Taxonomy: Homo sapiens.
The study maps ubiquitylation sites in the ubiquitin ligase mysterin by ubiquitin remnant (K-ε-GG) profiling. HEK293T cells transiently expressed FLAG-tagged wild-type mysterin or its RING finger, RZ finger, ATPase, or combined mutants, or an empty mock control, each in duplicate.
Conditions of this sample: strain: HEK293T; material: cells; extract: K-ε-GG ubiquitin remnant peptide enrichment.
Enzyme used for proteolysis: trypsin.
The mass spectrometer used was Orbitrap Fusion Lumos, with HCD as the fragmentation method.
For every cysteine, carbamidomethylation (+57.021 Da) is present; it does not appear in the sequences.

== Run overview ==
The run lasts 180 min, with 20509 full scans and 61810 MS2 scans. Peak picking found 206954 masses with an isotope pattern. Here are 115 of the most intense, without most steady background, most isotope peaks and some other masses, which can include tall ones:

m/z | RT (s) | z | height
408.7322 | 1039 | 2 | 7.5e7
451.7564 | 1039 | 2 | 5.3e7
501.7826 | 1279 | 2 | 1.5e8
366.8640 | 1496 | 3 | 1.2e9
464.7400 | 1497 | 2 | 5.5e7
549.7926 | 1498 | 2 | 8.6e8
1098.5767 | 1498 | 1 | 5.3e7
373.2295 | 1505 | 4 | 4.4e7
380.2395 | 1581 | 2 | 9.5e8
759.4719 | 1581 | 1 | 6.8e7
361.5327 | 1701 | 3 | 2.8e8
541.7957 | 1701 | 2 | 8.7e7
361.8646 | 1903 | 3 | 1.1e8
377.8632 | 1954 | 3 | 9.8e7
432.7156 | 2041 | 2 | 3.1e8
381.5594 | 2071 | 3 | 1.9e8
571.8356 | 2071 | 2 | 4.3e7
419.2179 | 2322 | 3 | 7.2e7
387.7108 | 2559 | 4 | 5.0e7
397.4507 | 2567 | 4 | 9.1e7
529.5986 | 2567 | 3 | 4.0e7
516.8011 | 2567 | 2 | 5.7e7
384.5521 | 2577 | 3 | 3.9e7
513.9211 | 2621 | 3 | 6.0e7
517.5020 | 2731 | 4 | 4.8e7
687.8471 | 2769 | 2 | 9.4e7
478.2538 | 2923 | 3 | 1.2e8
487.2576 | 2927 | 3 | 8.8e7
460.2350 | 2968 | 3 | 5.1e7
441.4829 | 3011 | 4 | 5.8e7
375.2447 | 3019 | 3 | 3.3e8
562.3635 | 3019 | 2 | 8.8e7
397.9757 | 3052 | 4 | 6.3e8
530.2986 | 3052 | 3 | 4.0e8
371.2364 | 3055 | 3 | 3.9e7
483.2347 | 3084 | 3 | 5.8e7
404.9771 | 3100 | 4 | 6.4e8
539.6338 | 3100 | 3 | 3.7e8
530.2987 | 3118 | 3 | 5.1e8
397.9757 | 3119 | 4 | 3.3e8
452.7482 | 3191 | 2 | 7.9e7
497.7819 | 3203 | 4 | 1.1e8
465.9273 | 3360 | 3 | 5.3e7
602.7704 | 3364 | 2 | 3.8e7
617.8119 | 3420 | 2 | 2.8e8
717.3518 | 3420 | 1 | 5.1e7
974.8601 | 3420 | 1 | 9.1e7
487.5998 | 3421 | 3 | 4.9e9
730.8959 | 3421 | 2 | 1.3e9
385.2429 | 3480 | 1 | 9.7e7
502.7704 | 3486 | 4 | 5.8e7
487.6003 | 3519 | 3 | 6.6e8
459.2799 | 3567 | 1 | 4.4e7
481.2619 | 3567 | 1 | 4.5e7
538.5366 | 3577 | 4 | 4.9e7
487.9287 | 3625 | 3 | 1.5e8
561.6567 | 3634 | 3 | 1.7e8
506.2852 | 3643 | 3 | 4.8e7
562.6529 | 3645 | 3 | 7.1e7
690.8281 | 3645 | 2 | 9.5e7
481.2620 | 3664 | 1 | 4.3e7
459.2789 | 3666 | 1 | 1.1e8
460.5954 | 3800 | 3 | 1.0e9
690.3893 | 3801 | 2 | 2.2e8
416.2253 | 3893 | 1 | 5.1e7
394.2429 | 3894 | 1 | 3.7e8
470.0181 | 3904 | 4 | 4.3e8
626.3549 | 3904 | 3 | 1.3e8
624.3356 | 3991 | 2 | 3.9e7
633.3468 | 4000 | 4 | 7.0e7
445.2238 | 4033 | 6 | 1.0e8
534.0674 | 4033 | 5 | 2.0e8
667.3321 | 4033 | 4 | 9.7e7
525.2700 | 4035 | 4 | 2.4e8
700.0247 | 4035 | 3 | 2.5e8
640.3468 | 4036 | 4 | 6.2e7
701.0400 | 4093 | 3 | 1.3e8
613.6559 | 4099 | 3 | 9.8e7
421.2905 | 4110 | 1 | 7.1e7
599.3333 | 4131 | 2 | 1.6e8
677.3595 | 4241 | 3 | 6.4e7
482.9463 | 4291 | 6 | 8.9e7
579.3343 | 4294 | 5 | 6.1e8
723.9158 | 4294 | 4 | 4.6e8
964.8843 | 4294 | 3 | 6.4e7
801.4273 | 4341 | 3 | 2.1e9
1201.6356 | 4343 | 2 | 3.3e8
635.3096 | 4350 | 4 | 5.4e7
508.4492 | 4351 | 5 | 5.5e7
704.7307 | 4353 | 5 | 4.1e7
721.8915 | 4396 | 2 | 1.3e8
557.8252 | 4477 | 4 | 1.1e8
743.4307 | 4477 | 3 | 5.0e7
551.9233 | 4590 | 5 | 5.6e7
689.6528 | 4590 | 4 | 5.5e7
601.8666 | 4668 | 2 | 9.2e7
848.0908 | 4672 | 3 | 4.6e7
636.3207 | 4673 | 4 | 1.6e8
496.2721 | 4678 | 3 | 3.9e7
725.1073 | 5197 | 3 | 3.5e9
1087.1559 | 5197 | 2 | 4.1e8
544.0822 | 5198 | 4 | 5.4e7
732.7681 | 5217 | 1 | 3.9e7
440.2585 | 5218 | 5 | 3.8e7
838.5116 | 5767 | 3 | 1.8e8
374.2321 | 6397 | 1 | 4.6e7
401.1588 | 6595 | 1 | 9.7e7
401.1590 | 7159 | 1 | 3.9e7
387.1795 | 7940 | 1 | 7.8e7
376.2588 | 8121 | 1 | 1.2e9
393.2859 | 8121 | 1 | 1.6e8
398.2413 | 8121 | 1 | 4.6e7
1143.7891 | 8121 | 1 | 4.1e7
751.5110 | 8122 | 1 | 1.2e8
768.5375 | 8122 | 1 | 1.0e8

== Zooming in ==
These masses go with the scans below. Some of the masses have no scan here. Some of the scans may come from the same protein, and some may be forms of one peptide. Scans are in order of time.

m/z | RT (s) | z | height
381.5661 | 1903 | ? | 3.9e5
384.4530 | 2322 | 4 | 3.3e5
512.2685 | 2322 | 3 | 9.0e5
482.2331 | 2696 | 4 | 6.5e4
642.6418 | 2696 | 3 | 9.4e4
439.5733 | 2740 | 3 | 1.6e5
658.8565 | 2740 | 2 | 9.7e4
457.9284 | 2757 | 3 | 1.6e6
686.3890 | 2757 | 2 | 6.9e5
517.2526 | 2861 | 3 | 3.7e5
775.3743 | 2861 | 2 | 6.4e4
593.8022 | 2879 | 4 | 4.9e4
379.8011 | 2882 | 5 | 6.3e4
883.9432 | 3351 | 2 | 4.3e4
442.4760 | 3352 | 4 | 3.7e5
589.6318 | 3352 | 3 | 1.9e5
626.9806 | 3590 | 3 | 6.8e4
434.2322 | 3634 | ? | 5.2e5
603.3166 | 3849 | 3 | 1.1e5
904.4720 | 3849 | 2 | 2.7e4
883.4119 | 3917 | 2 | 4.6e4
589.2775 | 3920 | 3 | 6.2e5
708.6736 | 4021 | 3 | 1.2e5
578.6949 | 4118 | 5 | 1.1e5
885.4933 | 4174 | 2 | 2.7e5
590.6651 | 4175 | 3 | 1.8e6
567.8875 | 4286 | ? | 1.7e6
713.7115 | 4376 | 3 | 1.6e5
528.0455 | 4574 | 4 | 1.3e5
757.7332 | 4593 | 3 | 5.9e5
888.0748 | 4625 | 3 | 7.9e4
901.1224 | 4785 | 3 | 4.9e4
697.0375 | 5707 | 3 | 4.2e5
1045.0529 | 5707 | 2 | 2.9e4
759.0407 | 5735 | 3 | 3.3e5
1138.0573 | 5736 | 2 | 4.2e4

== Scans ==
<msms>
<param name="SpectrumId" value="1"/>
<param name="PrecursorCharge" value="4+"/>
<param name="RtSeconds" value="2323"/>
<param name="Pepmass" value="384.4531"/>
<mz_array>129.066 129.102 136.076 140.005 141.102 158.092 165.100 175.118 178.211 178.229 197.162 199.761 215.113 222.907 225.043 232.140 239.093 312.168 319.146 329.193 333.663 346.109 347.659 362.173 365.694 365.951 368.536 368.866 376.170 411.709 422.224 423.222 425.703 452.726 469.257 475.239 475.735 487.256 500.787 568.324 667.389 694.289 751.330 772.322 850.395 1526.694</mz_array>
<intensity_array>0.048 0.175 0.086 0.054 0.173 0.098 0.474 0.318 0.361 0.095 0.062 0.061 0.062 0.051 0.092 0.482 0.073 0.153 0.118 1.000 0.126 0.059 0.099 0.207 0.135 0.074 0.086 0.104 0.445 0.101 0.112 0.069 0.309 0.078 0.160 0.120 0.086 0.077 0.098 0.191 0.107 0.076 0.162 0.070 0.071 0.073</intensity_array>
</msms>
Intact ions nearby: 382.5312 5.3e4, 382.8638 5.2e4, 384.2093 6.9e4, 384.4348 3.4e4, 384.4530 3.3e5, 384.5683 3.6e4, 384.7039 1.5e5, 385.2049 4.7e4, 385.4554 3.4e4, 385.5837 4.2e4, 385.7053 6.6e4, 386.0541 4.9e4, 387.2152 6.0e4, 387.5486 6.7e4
Suggested sequence: K[+114.0429]NCPHVVVGTPGR
Chance of being right: 0.99
Interpreted peaks: 175.118 (y1); 232.140 (y2); 329.193 (y3); 165.100 (y3²⁺); 487.256 (y5); 751.330 (b5); 376.170 (b5²⁺); 850.395 (b6); 425.703 (b6²⁺); 475.239 (b7²⁺); 158.092 (y1-NH3); 215.113 (y2-NH3); 312.168 (y3-NH3); 469.257 (y5-H2O); 568.324 (y6-H2O); 667.389 (y7-H2O); 500.787 (y10-H2O²⁺)

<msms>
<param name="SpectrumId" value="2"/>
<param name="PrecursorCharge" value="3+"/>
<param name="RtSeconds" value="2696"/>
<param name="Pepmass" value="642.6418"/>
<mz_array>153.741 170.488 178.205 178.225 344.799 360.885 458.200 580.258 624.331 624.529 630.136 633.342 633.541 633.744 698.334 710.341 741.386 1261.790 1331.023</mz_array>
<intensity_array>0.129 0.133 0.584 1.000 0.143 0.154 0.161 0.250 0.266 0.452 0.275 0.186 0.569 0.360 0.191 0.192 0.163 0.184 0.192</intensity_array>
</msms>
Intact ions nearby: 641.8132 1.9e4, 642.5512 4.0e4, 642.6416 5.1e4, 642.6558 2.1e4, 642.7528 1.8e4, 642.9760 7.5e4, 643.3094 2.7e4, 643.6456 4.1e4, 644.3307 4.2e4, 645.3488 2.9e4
Suggested sequence: K[+114.0429]YTLFSASSEGQNHSR
Chance of being right: 0.60
Interpreted peaks: 698.334 (y6); 580.258 (y11²⁺); 710.341 (y13²⁺)

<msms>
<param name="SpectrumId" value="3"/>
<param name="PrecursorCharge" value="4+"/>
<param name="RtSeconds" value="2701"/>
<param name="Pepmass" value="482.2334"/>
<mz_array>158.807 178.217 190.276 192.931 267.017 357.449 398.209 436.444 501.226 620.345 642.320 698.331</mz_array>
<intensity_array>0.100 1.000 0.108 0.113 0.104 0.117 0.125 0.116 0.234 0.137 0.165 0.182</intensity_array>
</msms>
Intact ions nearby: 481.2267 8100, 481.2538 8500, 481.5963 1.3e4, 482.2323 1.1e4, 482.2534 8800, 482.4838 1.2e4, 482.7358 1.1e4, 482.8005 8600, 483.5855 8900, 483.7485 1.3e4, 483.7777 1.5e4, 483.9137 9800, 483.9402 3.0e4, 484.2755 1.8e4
Suggested sequence: K[+114.0429]YTLFSASSEGQNHSR
Chance of being right: 0.60
Interpreted peaks: 698.331 (y6); 501.226 (y9²⁺); 620.345 (b4)

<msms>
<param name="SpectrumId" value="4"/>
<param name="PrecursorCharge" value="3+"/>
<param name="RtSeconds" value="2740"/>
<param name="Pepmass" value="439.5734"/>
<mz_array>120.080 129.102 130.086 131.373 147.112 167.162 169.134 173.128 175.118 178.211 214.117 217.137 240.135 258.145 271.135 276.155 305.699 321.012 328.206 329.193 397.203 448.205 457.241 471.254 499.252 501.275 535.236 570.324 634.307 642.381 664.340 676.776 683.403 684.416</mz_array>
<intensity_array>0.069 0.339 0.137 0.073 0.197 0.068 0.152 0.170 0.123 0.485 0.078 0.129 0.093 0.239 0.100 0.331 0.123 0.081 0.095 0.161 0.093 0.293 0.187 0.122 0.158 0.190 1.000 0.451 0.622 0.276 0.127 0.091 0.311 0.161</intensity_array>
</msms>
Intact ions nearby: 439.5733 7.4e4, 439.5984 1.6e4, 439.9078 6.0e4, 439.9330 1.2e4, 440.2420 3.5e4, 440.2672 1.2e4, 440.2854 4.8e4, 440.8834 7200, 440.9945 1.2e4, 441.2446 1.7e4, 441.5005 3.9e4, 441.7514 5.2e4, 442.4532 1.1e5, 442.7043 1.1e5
Suggested sequence: VK[+114.0429]DLIVSGDEK
Chance of being right: 0.99
Interpreted peaks: 147.112 (y1); 276.155 (y2); 448.205 (y4); 535.236 (y5); 634.307 (y6); 457.241 (b3); 570.324 (b4); 683.403 (b5); 129.102 (y1-H2O); 130.086 (y1-NH3); 258.145 (y2-H2O); 471.254 (int. K[+114.0429]DL)

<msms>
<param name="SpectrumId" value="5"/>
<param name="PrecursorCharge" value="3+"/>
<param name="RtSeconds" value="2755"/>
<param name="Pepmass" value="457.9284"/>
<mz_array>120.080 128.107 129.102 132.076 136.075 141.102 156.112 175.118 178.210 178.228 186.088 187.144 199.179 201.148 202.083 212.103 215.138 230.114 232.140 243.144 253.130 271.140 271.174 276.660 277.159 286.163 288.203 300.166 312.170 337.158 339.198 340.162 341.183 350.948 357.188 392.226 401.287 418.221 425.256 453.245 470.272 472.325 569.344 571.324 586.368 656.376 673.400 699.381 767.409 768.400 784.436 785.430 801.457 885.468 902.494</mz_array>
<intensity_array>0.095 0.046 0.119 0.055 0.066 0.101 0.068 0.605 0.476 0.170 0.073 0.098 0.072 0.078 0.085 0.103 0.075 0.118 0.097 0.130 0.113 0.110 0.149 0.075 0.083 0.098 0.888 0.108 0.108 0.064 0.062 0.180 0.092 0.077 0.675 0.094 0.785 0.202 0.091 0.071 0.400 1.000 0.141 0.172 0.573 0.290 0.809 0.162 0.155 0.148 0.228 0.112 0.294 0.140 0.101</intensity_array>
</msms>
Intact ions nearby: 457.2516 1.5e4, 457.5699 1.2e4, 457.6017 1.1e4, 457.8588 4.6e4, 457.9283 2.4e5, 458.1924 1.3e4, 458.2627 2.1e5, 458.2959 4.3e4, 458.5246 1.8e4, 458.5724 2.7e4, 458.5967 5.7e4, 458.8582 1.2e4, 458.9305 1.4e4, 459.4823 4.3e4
Suggested sequence: NK[+114.0429]ITQSNAILR
Chance of being right: 0.98
Interpreted peaks: 175.118 (y1); 288.203 (y2); 401.287 (y3); 201.148 (y3²⁺); 472.325 (y4); 586.368 (y5); 673.400 (y6); 801.457 (y7); 357.188 (b2); 470.272 (b3); 571.324 (b4); 286.163 (b4²⁺); 699.381 (b5); 271.174 (y2-NH3); 569.344 (y5-NH3); 656.376 (y6-NH3); 784.436 (y7-NH3); 392.226 (y7-H2O²⁺); 340.162 (b2-NH3); 453.245 (b3-NH3); 277.159 (b4-H2O²⁺); 341.183 (b5-H2O²⁺); 768.400 (b6-H2O); 186.088 (int. NA); 187.144 (int. IT-CO); 202.083 (int. SN); 212.103 (int. TQ-H2O); 215.138 (int. IT); 230.114 (int. TQ)

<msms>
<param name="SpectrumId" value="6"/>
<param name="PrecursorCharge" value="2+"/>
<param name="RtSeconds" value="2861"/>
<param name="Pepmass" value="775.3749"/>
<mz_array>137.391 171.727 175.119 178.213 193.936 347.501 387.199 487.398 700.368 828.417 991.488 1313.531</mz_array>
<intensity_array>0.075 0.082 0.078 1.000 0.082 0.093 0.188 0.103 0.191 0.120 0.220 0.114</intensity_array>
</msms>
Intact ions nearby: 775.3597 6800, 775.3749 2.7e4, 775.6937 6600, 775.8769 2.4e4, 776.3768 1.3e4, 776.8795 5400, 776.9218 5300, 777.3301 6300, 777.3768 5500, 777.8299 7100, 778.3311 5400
Suggested sequence: VGCK[+114.0429]YQAEIPDR
Chance of being right: 0.90
Interpreted peaks: 175.119 (y1); 387.199 (y3); 700.368 (y6); 828.417 (y7); 991.488 (y8)

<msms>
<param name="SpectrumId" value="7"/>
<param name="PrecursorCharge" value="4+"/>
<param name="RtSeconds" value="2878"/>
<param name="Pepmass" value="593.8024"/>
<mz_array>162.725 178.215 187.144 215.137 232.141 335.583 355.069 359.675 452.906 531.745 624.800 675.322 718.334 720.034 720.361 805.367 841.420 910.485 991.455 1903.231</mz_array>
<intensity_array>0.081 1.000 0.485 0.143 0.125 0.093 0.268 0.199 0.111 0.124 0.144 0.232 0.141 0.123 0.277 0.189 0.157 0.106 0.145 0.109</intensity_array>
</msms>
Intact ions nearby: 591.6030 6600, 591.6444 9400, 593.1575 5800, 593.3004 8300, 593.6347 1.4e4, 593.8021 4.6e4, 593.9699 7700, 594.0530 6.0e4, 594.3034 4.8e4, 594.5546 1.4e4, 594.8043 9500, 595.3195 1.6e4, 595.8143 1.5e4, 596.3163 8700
Suggested sequence: TLSGHTAK[+114.0429]ITSVAWSPHHDGR
Chance of being right: 0.90
Interpreted peaks: 232.141 (y2); 718.334 (y6); 359.675 (y6²⁺); 805.367 (y7); 991.455 (y8); 531.745 (y9²⁺); 624.800 (y11²⁺); 675.322 (y12²⁺); 720.034 (y19³⁺); 215.137 (b2); 910.485 (b8); 187.144 (a2)

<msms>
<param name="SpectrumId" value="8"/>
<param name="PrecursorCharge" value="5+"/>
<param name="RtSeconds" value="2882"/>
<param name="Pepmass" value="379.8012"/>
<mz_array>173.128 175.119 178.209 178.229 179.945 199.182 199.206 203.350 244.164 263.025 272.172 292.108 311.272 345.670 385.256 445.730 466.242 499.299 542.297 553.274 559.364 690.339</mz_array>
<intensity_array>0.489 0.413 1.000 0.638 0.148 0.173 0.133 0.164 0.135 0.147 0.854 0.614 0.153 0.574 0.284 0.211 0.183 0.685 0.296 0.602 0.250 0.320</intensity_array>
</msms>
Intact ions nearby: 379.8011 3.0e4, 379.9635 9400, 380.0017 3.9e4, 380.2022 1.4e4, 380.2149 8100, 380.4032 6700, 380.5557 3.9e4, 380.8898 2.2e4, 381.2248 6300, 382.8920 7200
Suggested sequence: K[+114.0429]DIKGSYVSIHSSGFR
Chance of being right: 0.50
Other contenders: KDIK[+114.0429]GSYVSIHSSGFR - 0.40
Too few site-determining ions to place the modification firmly.
Interpreted peaks, taking the likeliest candidate: 175.119 (y1); 466.242 (y4); 553.274 (y5); 690.339 (y6); 345.670 (y6²⁺); 445.730 (y8²⁺)

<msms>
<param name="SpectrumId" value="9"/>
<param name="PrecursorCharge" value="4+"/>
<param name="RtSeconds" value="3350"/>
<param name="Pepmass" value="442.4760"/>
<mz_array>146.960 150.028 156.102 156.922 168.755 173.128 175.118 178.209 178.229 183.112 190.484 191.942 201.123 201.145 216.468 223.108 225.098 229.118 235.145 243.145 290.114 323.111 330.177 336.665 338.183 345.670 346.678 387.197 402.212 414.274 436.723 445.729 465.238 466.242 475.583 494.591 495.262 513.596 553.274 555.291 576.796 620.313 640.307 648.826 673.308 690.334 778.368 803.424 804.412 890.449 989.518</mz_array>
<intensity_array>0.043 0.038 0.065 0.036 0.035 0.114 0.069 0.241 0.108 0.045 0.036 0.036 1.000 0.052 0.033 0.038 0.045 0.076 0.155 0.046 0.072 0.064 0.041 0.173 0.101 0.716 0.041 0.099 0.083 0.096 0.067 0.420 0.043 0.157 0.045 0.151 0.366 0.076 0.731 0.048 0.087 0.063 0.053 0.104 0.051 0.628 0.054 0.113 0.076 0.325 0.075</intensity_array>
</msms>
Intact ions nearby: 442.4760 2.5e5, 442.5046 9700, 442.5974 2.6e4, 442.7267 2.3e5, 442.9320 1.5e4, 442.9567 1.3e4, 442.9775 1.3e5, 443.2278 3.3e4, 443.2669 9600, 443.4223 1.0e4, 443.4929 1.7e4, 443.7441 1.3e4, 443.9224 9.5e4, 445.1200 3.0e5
Suggested sequence: DIK[+114.0429]GSYVSIHSSGFR
Chance of being right: 0.99
Interpreted peaks: 175.118 (y1); 466.242 (y4); 553.274 (y5); 690.334 (y6); 345.670 (y6²⁺); 803.424 (y7); 402.212 (y7²⁺); 890.449 (y8); 445.729 (y8²⁺); 989.518 (y9); 495.262 (y9²⁺); 576.796 (y10²⁺); 620.313 (y11²⁺); 648.826 (y12²⁺); 513.596 (y13³⁺); 229.118 (b2); 778.368 (b6); 673.308 (y6-NH3); 336.665 (y6-H2O²⁺); 436.723 (y8-H2O²⁺); 640.307 (y12-NH3²⁺); 201.123 (a2); 225.098 (int. HS); 338.183 (int. SIH); 387.197 (int. K[+114.0429]GS)

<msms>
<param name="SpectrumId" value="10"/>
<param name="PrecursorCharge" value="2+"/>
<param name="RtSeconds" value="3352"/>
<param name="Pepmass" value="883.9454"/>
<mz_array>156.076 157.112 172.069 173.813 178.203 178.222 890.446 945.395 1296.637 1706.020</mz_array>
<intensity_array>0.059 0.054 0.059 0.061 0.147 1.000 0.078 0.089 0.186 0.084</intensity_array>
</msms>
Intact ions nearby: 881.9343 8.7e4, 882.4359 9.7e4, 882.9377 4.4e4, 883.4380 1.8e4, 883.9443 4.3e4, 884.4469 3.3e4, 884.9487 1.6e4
Suggested sequence: DIK[+114.0429]GSYVSIHSSGFR
Chance of being right: 0.60
Interpreted peaks: 890.446 (y8); 1296.637 (y12)

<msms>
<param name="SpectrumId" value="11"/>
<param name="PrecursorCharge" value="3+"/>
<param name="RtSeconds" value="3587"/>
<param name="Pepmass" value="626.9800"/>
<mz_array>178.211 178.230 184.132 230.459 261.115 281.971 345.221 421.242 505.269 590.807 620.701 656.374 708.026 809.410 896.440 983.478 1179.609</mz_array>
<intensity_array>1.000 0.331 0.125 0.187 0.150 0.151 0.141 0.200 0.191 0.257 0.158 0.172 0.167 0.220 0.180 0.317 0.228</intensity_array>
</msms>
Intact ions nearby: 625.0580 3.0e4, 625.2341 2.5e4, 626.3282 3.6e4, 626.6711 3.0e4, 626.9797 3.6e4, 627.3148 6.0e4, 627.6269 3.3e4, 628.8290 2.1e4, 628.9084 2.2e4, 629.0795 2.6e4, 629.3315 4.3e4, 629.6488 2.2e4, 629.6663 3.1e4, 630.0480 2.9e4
Suggested sequence: EPVICTPVSSGFEK[+114.0429]SK
Chance of being right: 0.85
Interpreted peaks: 809.410 (y6); 1179.609 (y10); 896.440 (b8); 983.478 (b9); 421.242 (b4-H2O)

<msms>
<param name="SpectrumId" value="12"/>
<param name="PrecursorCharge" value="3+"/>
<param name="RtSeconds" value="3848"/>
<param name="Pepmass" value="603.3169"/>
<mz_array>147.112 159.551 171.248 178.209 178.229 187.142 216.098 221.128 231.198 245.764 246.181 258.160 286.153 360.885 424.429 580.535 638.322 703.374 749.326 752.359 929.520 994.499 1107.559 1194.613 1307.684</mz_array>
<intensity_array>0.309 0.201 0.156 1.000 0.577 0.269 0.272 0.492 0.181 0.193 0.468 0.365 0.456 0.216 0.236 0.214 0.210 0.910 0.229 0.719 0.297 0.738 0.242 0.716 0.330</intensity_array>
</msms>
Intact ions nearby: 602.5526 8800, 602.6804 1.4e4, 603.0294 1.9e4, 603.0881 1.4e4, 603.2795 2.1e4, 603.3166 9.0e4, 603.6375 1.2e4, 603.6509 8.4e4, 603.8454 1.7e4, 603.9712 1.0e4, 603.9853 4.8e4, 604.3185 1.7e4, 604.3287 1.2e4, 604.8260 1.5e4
Suggested sequence: VWNTLSIK[+114.0429]NNYDVK
Chance of being right: 0.99
Interpreted peaks: 147.112 (y1); 246.181 (y2); 638.322 (y5); 752.359 (y6); 994.499 (y7); 1107.559 (y8); 1194.613 (y9); 1307.684 (y10); 286.153 (b2); 258.160 (a2); 216.098 (int. NT)

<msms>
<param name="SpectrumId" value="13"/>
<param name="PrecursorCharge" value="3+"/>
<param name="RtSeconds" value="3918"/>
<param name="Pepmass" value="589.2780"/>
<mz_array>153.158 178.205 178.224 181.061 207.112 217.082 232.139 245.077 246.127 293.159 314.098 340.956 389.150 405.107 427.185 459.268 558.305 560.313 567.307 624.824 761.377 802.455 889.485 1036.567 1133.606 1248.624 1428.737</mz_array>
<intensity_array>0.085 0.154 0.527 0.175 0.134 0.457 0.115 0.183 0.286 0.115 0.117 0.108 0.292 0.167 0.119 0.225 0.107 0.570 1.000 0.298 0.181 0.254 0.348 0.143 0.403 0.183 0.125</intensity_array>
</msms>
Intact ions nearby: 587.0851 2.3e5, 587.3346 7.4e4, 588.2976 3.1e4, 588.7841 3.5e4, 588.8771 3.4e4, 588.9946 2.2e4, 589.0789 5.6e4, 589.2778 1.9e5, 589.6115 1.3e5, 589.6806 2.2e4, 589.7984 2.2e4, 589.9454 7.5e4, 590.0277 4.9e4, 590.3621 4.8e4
Suggested sequence: DECIDPFSK[+114.0429]TGNLR
Chance of being right: 0.99
Interpreted peaks: 459.268 (y4); 560.313 (y5); 802.455 (y6); 889.485 (y7); 1036.567 (y8); 1133.606 (y9); 567.307 (y9²⁺); 1248.624 (y10); 624.824 (y10²⁺); 761.377 (y12²⁺); 245.077 (b2); 405.107 (b3); 558.305 (y9-H2O²⁺); 217.082 (a2); 389.150 (int. CID)

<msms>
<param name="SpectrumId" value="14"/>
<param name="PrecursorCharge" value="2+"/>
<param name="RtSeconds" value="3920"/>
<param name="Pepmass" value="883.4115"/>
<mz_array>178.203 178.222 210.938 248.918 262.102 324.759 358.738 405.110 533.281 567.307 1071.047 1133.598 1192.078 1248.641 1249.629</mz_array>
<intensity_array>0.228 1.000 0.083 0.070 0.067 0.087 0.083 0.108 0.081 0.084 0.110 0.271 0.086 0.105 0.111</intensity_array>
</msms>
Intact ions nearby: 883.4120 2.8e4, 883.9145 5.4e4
The same neutral mass as scan 13, at another charge and at about the same time. The peaks in common include that scan's b3, y9, y9²⁺ and y10.
Suggested sequence: DECIDPFSK[+114.0429]TGNLR
Chance of being right: 0.60
Interpreted peaks: 1133.598 (y9); 567.307 (y9²⁺); 1248.641 (y10); 405.110 (b3)

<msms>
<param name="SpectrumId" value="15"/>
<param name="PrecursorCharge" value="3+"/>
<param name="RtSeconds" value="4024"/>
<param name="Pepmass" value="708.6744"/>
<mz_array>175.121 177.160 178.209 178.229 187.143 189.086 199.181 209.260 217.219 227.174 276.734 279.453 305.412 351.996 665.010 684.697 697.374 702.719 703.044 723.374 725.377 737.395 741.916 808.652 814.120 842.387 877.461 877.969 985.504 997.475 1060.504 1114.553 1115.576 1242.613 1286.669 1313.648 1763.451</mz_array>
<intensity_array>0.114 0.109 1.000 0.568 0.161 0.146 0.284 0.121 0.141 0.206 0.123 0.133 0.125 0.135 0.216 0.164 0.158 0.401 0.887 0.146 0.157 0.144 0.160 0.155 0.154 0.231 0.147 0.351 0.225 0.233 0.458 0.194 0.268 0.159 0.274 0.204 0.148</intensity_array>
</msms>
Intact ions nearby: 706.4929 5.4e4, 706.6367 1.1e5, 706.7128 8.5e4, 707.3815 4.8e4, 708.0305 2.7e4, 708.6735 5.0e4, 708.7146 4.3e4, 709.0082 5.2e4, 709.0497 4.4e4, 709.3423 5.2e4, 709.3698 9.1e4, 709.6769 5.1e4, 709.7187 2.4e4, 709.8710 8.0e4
Suggested sequence: TSLTTCFAQETFGK[+114.0429]QYK
Chance of being right: 0.70
Other contenders: TSLTTCFAQETFGKQYK[+114.0429] - 0.20
Too few site-determining ions to place the modification firmly.
Interpreted peaks, taking the likeliest candidate: 737.395 (y5); 985.504 (y7); 1114.553 (y8); 1242.613 (y9); 1313.648 (y10); 189.086 (b2)

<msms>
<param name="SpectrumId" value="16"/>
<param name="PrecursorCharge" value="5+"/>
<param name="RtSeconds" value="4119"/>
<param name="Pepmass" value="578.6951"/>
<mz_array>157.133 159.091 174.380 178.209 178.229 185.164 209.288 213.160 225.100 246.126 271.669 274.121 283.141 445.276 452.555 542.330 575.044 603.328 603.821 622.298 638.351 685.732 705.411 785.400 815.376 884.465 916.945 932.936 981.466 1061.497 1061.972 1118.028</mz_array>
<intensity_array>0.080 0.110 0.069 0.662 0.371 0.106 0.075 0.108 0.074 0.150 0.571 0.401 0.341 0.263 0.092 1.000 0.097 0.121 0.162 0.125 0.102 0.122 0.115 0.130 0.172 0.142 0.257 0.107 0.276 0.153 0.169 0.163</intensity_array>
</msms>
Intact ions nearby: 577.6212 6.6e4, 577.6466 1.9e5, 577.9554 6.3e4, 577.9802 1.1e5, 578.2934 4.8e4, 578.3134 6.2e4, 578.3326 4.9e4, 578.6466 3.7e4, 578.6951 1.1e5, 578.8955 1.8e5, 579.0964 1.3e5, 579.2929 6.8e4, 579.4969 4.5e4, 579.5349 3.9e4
Suggested sequence: LCYSSDHEK[+114.0429]LKPQYLEELPGQLK
Chance of being right: 0.35
Other contenders: LCYSSDHEKLK[+114.0429]PQYLEELPGQLK - 0.25
Too few site-determining ions to place the modification firmly.
Interpreted peaks, taking the likeliest candidate: 445.276 (y4); 542.330 (y5); 271.669 (y5²⁺); 274.121 (b2); 1118.028 (b17²⁺); 246.126 (a2); 283.141 (int. PGQ)

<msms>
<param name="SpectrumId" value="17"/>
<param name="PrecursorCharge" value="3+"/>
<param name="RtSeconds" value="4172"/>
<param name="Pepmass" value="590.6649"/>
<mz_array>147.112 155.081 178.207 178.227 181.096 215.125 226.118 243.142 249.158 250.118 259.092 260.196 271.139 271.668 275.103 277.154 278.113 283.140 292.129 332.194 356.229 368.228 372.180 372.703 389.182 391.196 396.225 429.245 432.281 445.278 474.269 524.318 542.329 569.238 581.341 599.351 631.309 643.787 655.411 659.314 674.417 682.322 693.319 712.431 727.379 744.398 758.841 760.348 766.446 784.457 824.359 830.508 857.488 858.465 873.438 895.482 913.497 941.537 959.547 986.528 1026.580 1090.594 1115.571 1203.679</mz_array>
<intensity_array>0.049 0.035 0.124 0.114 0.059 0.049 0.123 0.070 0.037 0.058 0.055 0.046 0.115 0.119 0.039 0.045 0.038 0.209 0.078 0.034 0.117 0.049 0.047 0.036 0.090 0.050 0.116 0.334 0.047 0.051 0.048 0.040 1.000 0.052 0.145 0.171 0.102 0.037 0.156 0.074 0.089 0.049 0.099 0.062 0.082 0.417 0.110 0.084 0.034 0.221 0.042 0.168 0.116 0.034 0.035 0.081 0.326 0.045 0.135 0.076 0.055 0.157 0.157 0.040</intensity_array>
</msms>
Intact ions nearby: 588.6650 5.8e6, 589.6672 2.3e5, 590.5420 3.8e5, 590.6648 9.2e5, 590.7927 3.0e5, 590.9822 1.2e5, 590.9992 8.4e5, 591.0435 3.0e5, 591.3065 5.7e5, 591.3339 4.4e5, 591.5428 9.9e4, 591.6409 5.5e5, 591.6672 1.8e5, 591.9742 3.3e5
Suggested sequence: LK[+114.0429]PQYLEELPGQLK
Chance of being right: 0.99
Interpreted peaks: 147.112 (y1); 260.196 (y2); 445.278 (y4); 542.329 (y5); 271.668 (y5²⁺); 655.411 (y6); 784.457 (y7); 913.497 (y8); 1026.580 (y9); 356.229 (b2); 581.341 (b4); 744.398 (b5); 372.703 (b5²⁺); 857.488 (b6); 429.245 (b6²⁺); 986.528 (b7); 1115.571 (b8); 766.446 (y7-H2O); 895.482 (y8-H2O); 727.379 (b5-NH3); 155.081 (int. PG); 226.118 (int. PQ); 249.158 (int. YL-CO); 259.092 (int. EE); 277.154 (int. YL); 283.140 (int. PGQ); 292.129 (int. QY); 389.182 (int. PQY); 396.225 (int. LPGQ); 631.309 (int. PQYLE); 760.348 (int. PQYLEE)

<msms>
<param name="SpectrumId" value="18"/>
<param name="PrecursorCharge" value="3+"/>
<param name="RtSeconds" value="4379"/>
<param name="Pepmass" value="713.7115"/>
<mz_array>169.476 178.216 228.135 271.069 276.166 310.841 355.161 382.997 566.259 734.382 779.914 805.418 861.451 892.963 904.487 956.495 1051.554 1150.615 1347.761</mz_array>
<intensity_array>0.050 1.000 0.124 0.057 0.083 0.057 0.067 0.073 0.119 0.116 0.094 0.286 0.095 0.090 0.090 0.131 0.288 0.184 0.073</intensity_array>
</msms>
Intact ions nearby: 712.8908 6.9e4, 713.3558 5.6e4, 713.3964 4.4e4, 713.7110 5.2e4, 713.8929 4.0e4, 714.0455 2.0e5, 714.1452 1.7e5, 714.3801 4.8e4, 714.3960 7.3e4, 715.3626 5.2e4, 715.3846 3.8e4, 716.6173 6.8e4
Suggested sequence: LNPADAPNPVVFVATK[+114.0429]DTR
Chance of being right: 0.90
Interpreted peaks: 276.166 (y2); 734.382 (y5); 805.418 (y6); 904.487 (y7); 1051.554 (y8); 1150.615 (y9); 956.495 (y17²⁺); 228.135 (b2); 355.161 (int. PADA); 566.259 (int. PADAPN)

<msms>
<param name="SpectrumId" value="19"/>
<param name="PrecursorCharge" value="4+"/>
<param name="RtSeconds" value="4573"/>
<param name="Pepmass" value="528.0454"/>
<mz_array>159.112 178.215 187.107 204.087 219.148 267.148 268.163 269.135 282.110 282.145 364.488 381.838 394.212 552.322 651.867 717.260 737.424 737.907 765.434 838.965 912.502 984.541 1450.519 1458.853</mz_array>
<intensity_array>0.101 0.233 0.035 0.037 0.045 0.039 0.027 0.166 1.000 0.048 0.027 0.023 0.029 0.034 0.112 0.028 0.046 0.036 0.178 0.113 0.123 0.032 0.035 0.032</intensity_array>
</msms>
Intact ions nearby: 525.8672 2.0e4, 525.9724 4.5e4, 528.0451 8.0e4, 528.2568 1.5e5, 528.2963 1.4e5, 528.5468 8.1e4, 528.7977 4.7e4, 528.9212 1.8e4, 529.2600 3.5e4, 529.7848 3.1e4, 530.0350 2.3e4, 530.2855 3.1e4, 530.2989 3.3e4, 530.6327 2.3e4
Suggested sequence: VSVFFGGLSIKK[+114.0429]DEEVLK
Chance of being right: 0.45
Other contenders: VSVFFGGLSIK[+114.0429]KDEEVLK - 0.40; VSVFFGGLSIKKDEEVLK[+114.0429] - 0.05
Too few site-determining ions to place the modification firmly.
Interpreted peaks, taking the likeliest candidate: 651.867 (y10²⁺); 765.434 (y13²⁺); 838.965 (y14²⁺); 912.502 (y15²⁺); 187.107 (b2); 268.163 (b3-H2O); 737.907 (b13-H2O²⁺); 159.112 (a2); 394.212 (int. VFF)

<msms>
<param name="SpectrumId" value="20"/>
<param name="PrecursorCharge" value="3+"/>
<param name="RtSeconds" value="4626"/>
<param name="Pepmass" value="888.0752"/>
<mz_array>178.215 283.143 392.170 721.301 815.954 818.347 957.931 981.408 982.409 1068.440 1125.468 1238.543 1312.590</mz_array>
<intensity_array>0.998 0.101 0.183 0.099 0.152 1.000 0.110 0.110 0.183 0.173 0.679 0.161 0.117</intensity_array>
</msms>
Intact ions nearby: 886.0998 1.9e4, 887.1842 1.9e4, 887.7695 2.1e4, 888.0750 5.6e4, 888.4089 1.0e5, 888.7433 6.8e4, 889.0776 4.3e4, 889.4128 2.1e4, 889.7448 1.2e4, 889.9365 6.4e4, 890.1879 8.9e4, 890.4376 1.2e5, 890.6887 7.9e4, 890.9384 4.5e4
Suggested sequence: FYSK[+114.0429]LDQEDALLGSYPVDDGCR
Chance of being right: 0.90
Interpreted peaks: 392.170 (y3); 721.301 (y6); 818.347 (y7); 981.408 (y8); 1068.440 (y9); 1125.468 (y10); 1238.543 (y11); 283.143 (a2)

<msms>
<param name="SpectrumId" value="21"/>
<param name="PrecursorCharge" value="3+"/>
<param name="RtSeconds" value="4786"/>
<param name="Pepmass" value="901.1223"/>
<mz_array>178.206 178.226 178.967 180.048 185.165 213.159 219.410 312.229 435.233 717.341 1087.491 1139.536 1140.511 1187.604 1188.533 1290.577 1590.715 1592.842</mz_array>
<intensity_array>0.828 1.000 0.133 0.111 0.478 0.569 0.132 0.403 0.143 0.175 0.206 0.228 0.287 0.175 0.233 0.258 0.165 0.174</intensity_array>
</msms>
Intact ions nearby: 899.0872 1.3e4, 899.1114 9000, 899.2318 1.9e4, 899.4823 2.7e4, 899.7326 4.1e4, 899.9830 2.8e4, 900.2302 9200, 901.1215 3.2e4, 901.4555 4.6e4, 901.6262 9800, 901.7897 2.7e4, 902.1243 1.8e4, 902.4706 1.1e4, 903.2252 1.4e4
Suggested sequence: IVVLGDGASGK[+114.0429]TSLTTCFAQETFGK
Chance of being right: 0.60
Interpreted peaks: 1087.491 (y9); 1188.533 (y10); 1590.715 (y14); 213.159 (b2); 312.229 (b3); 185.165 (a2)

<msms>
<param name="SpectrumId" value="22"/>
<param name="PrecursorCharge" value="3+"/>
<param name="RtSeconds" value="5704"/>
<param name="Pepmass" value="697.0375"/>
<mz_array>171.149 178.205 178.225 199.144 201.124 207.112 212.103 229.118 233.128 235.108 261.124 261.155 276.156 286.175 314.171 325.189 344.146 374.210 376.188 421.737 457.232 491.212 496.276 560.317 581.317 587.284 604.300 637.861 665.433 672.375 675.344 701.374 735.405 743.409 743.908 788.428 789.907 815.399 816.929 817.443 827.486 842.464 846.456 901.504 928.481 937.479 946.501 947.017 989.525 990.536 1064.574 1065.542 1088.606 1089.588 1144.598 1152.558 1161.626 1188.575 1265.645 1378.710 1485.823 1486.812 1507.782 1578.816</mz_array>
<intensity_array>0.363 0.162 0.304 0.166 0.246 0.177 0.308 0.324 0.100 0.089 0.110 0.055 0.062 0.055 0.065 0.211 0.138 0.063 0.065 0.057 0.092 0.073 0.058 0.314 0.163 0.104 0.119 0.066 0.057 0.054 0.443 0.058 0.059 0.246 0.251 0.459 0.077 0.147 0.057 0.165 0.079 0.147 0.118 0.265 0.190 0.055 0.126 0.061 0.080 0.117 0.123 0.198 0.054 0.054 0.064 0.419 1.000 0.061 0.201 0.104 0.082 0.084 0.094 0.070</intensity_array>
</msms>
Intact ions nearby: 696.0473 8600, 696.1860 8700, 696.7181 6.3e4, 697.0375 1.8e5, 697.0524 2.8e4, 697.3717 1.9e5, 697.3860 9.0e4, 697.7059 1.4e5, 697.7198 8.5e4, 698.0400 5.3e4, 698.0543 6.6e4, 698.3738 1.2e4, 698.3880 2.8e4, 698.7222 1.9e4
Suggested sequence: LDLDFPNLPYLLDGK[+114.0429]NK
Chance of being right: 0.90
Other contenders: LDLDFPNLPYLLDGKNK[+114.0429] - 0.05
Too few site-determining ions to place the modification firmly.
Interpreted peaks, taking the likeliest candidate: 261.155 (y2); 560.317 (y4); 675.344 (y5); 788.428 (y6); 901.504 (y7); 1064.574 (y8); 1161.626 (y9); 581.317 (y9²⁺); 637.861 (y10²⁺); 1485.823 (y12); 743.409 (y12²⁺); 816.929 (y13²⁺); 229.118 (b2); 457.232 (b4); 604.300 (b5); 815.399 (b7); 928.481 (b8); 1144.598 (y9-NH3); 201.124 (a2); 212.103 (int. PN); 233.128 (int. PY-CO); 261.124 (int. PY); 325.189 (int. PNL); 344.146 (int. DLD); 374.210 (int. LPY); 376.188 (int. LDF); 491.212 (int. DLDF); 743.908 (y12²⁺ M+1)

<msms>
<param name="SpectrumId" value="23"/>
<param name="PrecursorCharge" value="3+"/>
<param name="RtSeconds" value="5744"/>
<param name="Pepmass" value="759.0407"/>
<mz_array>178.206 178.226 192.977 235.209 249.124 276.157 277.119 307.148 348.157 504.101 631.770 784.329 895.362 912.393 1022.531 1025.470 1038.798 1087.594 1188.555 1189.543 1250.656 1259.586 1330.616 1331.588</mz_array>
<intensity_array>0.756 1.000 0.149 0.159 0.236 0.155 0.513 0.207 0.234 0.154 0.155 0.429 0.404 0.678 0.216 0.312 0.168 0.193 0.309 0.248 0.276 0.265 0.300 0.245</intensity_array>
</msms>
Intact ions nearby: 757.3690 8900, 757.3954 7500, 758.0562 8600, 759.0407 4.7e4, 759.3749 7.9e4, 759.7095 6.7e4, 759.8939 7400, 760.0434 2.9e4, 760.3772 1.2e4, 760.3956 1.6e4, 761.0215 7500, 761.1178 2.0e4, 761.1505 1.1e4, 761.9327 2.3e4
Suggested sequence: FEALEK[+114.0429]IAAYLQSDQFCK
Chance of being right: 0.99
Interpreted peaks: 307.148 (y2); 784.329 (y6); 912.393 (y7); 1025.470 (y8); 1188.555 (y9); 1259.586 (y10); 1330.616 (y11); 277.119 (b2); 348.157 (b3); 1087.594 (b9); 1250.656 (b10); 895.362 (y7-NH3); 249.124 (a2)

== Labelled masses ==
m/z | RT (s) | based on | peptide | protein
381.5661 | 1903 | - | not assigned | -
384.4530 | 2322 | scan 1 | K[+114.0429]NCPHVVVGTPGR | DDX39A
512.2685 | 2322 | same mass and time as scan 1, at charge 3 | K[+114.0429]NCPHVVVGTPGR | DDX39A
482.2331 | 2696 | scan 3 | K[+114.0429]YTLFSASSEGQNHSR (uncertain) | GEMIN5, if the peptide is right
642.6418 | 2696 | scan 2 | K[+114.0429]YTLFSASSEGQNHSR (uncertain) | GEMIN5, if the peptide is right
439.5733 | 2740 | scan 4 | VK[+114.0429]DLIVSGDEK | GEMIN5
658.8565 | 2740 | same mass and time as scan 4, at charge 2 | VK[+114.0429]DLIVSGDEK | GEMIN5
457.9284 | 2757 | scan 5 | NK[+114.0429]ITQSNAILR | GSTM3
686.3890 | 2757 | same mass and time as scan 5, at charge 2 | NK[+114.0429]ITQSNAILR | GSTM3
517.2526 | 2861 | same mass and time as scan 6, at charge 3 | VGCK[+114.0429]YQAEIPDR | MTA2
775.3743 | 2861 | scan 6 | VGCK[+114.0429]YQAEIPDR | MTA2
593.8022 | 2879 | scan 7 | TLSGHTAK[+114.0429]ITSVAWSPHHDGR | GEMIN5
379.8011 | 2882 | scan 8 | K[+114.0429]DIKGSYVSIHSSGFR (site uncertain) | DDX39A
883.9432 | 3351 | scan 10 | DIK[+114.0429]GSYVSIHSSGFR (uncertain) | DDX39A, if the peptide is right
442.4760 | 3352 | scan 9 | DIK[+114.0429]GSYVSIHSSGFR | DDX39A
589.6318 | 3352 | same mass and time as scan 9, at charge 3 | DIK[+114.0429]GSYVSIHSSGFR | DDX39A
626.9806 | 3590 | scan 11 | EPVICTPVSSGFEK[+114.0429]SK | GEMIN5
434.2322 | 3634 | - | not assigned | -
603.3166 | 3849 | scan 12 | VWNTLSIK[+114.0429]NNYDVK | GEMIN5
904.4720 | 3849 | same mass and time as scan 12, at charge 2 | VWNTLSIK[+114.0429]NNYDVK | GEMIN5
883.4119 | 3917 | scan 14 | DECIDPFSK[+114.0429]TGNLR (uncertain) | CTDP1, if the peptide is right
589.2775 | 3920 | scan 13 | DECIDPFSK[+114.0429]TGNLR | CTDP1
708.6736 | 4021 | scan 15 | TSLTTCFAQETFGK[+114.0429]QYK (site uncertain) | RAB28
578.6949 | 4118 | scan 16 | LCYSSDHEK[+114.0429]LKPQYLEELPGQLK (only a guess) | GSTM3, if the peptide is right
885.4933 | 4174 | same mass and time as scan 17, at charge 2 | LK[+114.0429]PQYLEELPGQLK | GSTM3
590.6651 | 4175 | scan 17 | LK[+114.0429]PQYLEELPGQLK | GSTM3
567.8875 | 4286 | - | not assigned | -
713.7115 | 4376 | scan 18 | LNPADAPNPVVFVATK[+114.0429]DTR | MTA2
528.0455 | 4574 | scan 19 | VSVFFGGLSIKK[+114.0429]DEEVLK (site uncertain) | DDX39A
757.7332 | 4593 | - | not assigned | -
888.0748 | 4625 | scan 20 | FYSK[+114.0429]LDQEDALLGSYPVDDGCR | TBCB
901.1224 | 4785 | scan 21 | IVVLGDGASGK[+114.0429]TSLTTCFAQETFGK (uncertain) | RAB28, if the peptide is right
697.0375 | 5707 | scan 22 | LDLDFPNLPYLLDGK[+114.0429]NK (site uncertain) | GSTM3
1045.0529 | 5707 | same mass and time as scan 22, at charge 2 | LDLDFPNLPYLLDGK[+114.0429]NK (site uncertain) | GSTM3
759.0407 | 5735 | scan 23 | FEALEK[+114.0429]IAAYLQSDQFCK | GSTM3
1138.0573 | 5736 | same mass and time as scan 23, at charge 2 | FEALEK[+114.0429]IAAYLQSDQFCK | GSTM3

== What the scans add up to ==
- Scans 1, 8, 9 and 19: 4 peptides of ATP-dependent RNA helicase DDX39A (DDX39A, O00148). These scans cover residues 32-47 and 144-174 of its 427 residues. Scan 10 may belong here too.
- Scans 4, 7, 11 and 12: 4 peptides of Gem-associated protein 5 (GEMIN5, Q8TEQ6). These scans cover residues 121-131, 406-419, 634-654 and 802-817 of its 1508 residues. Scans 2 and 3 may belong here too.
- Scans 5, 17, 22 and 23: 4 peptides of Glutathione S-transferase Mu 3 (GSTM3, P21266). These scans cover residues 57-82, 127-140 and 192-209 of its 225 residues. Scan 16 may belong here too.
- Scans 6 and 18: 2 peptides of Metastasis-associated protein MTA2 (MTA2, O94776). These scans cover residues 149-160 and 596-614 of its 668 residues.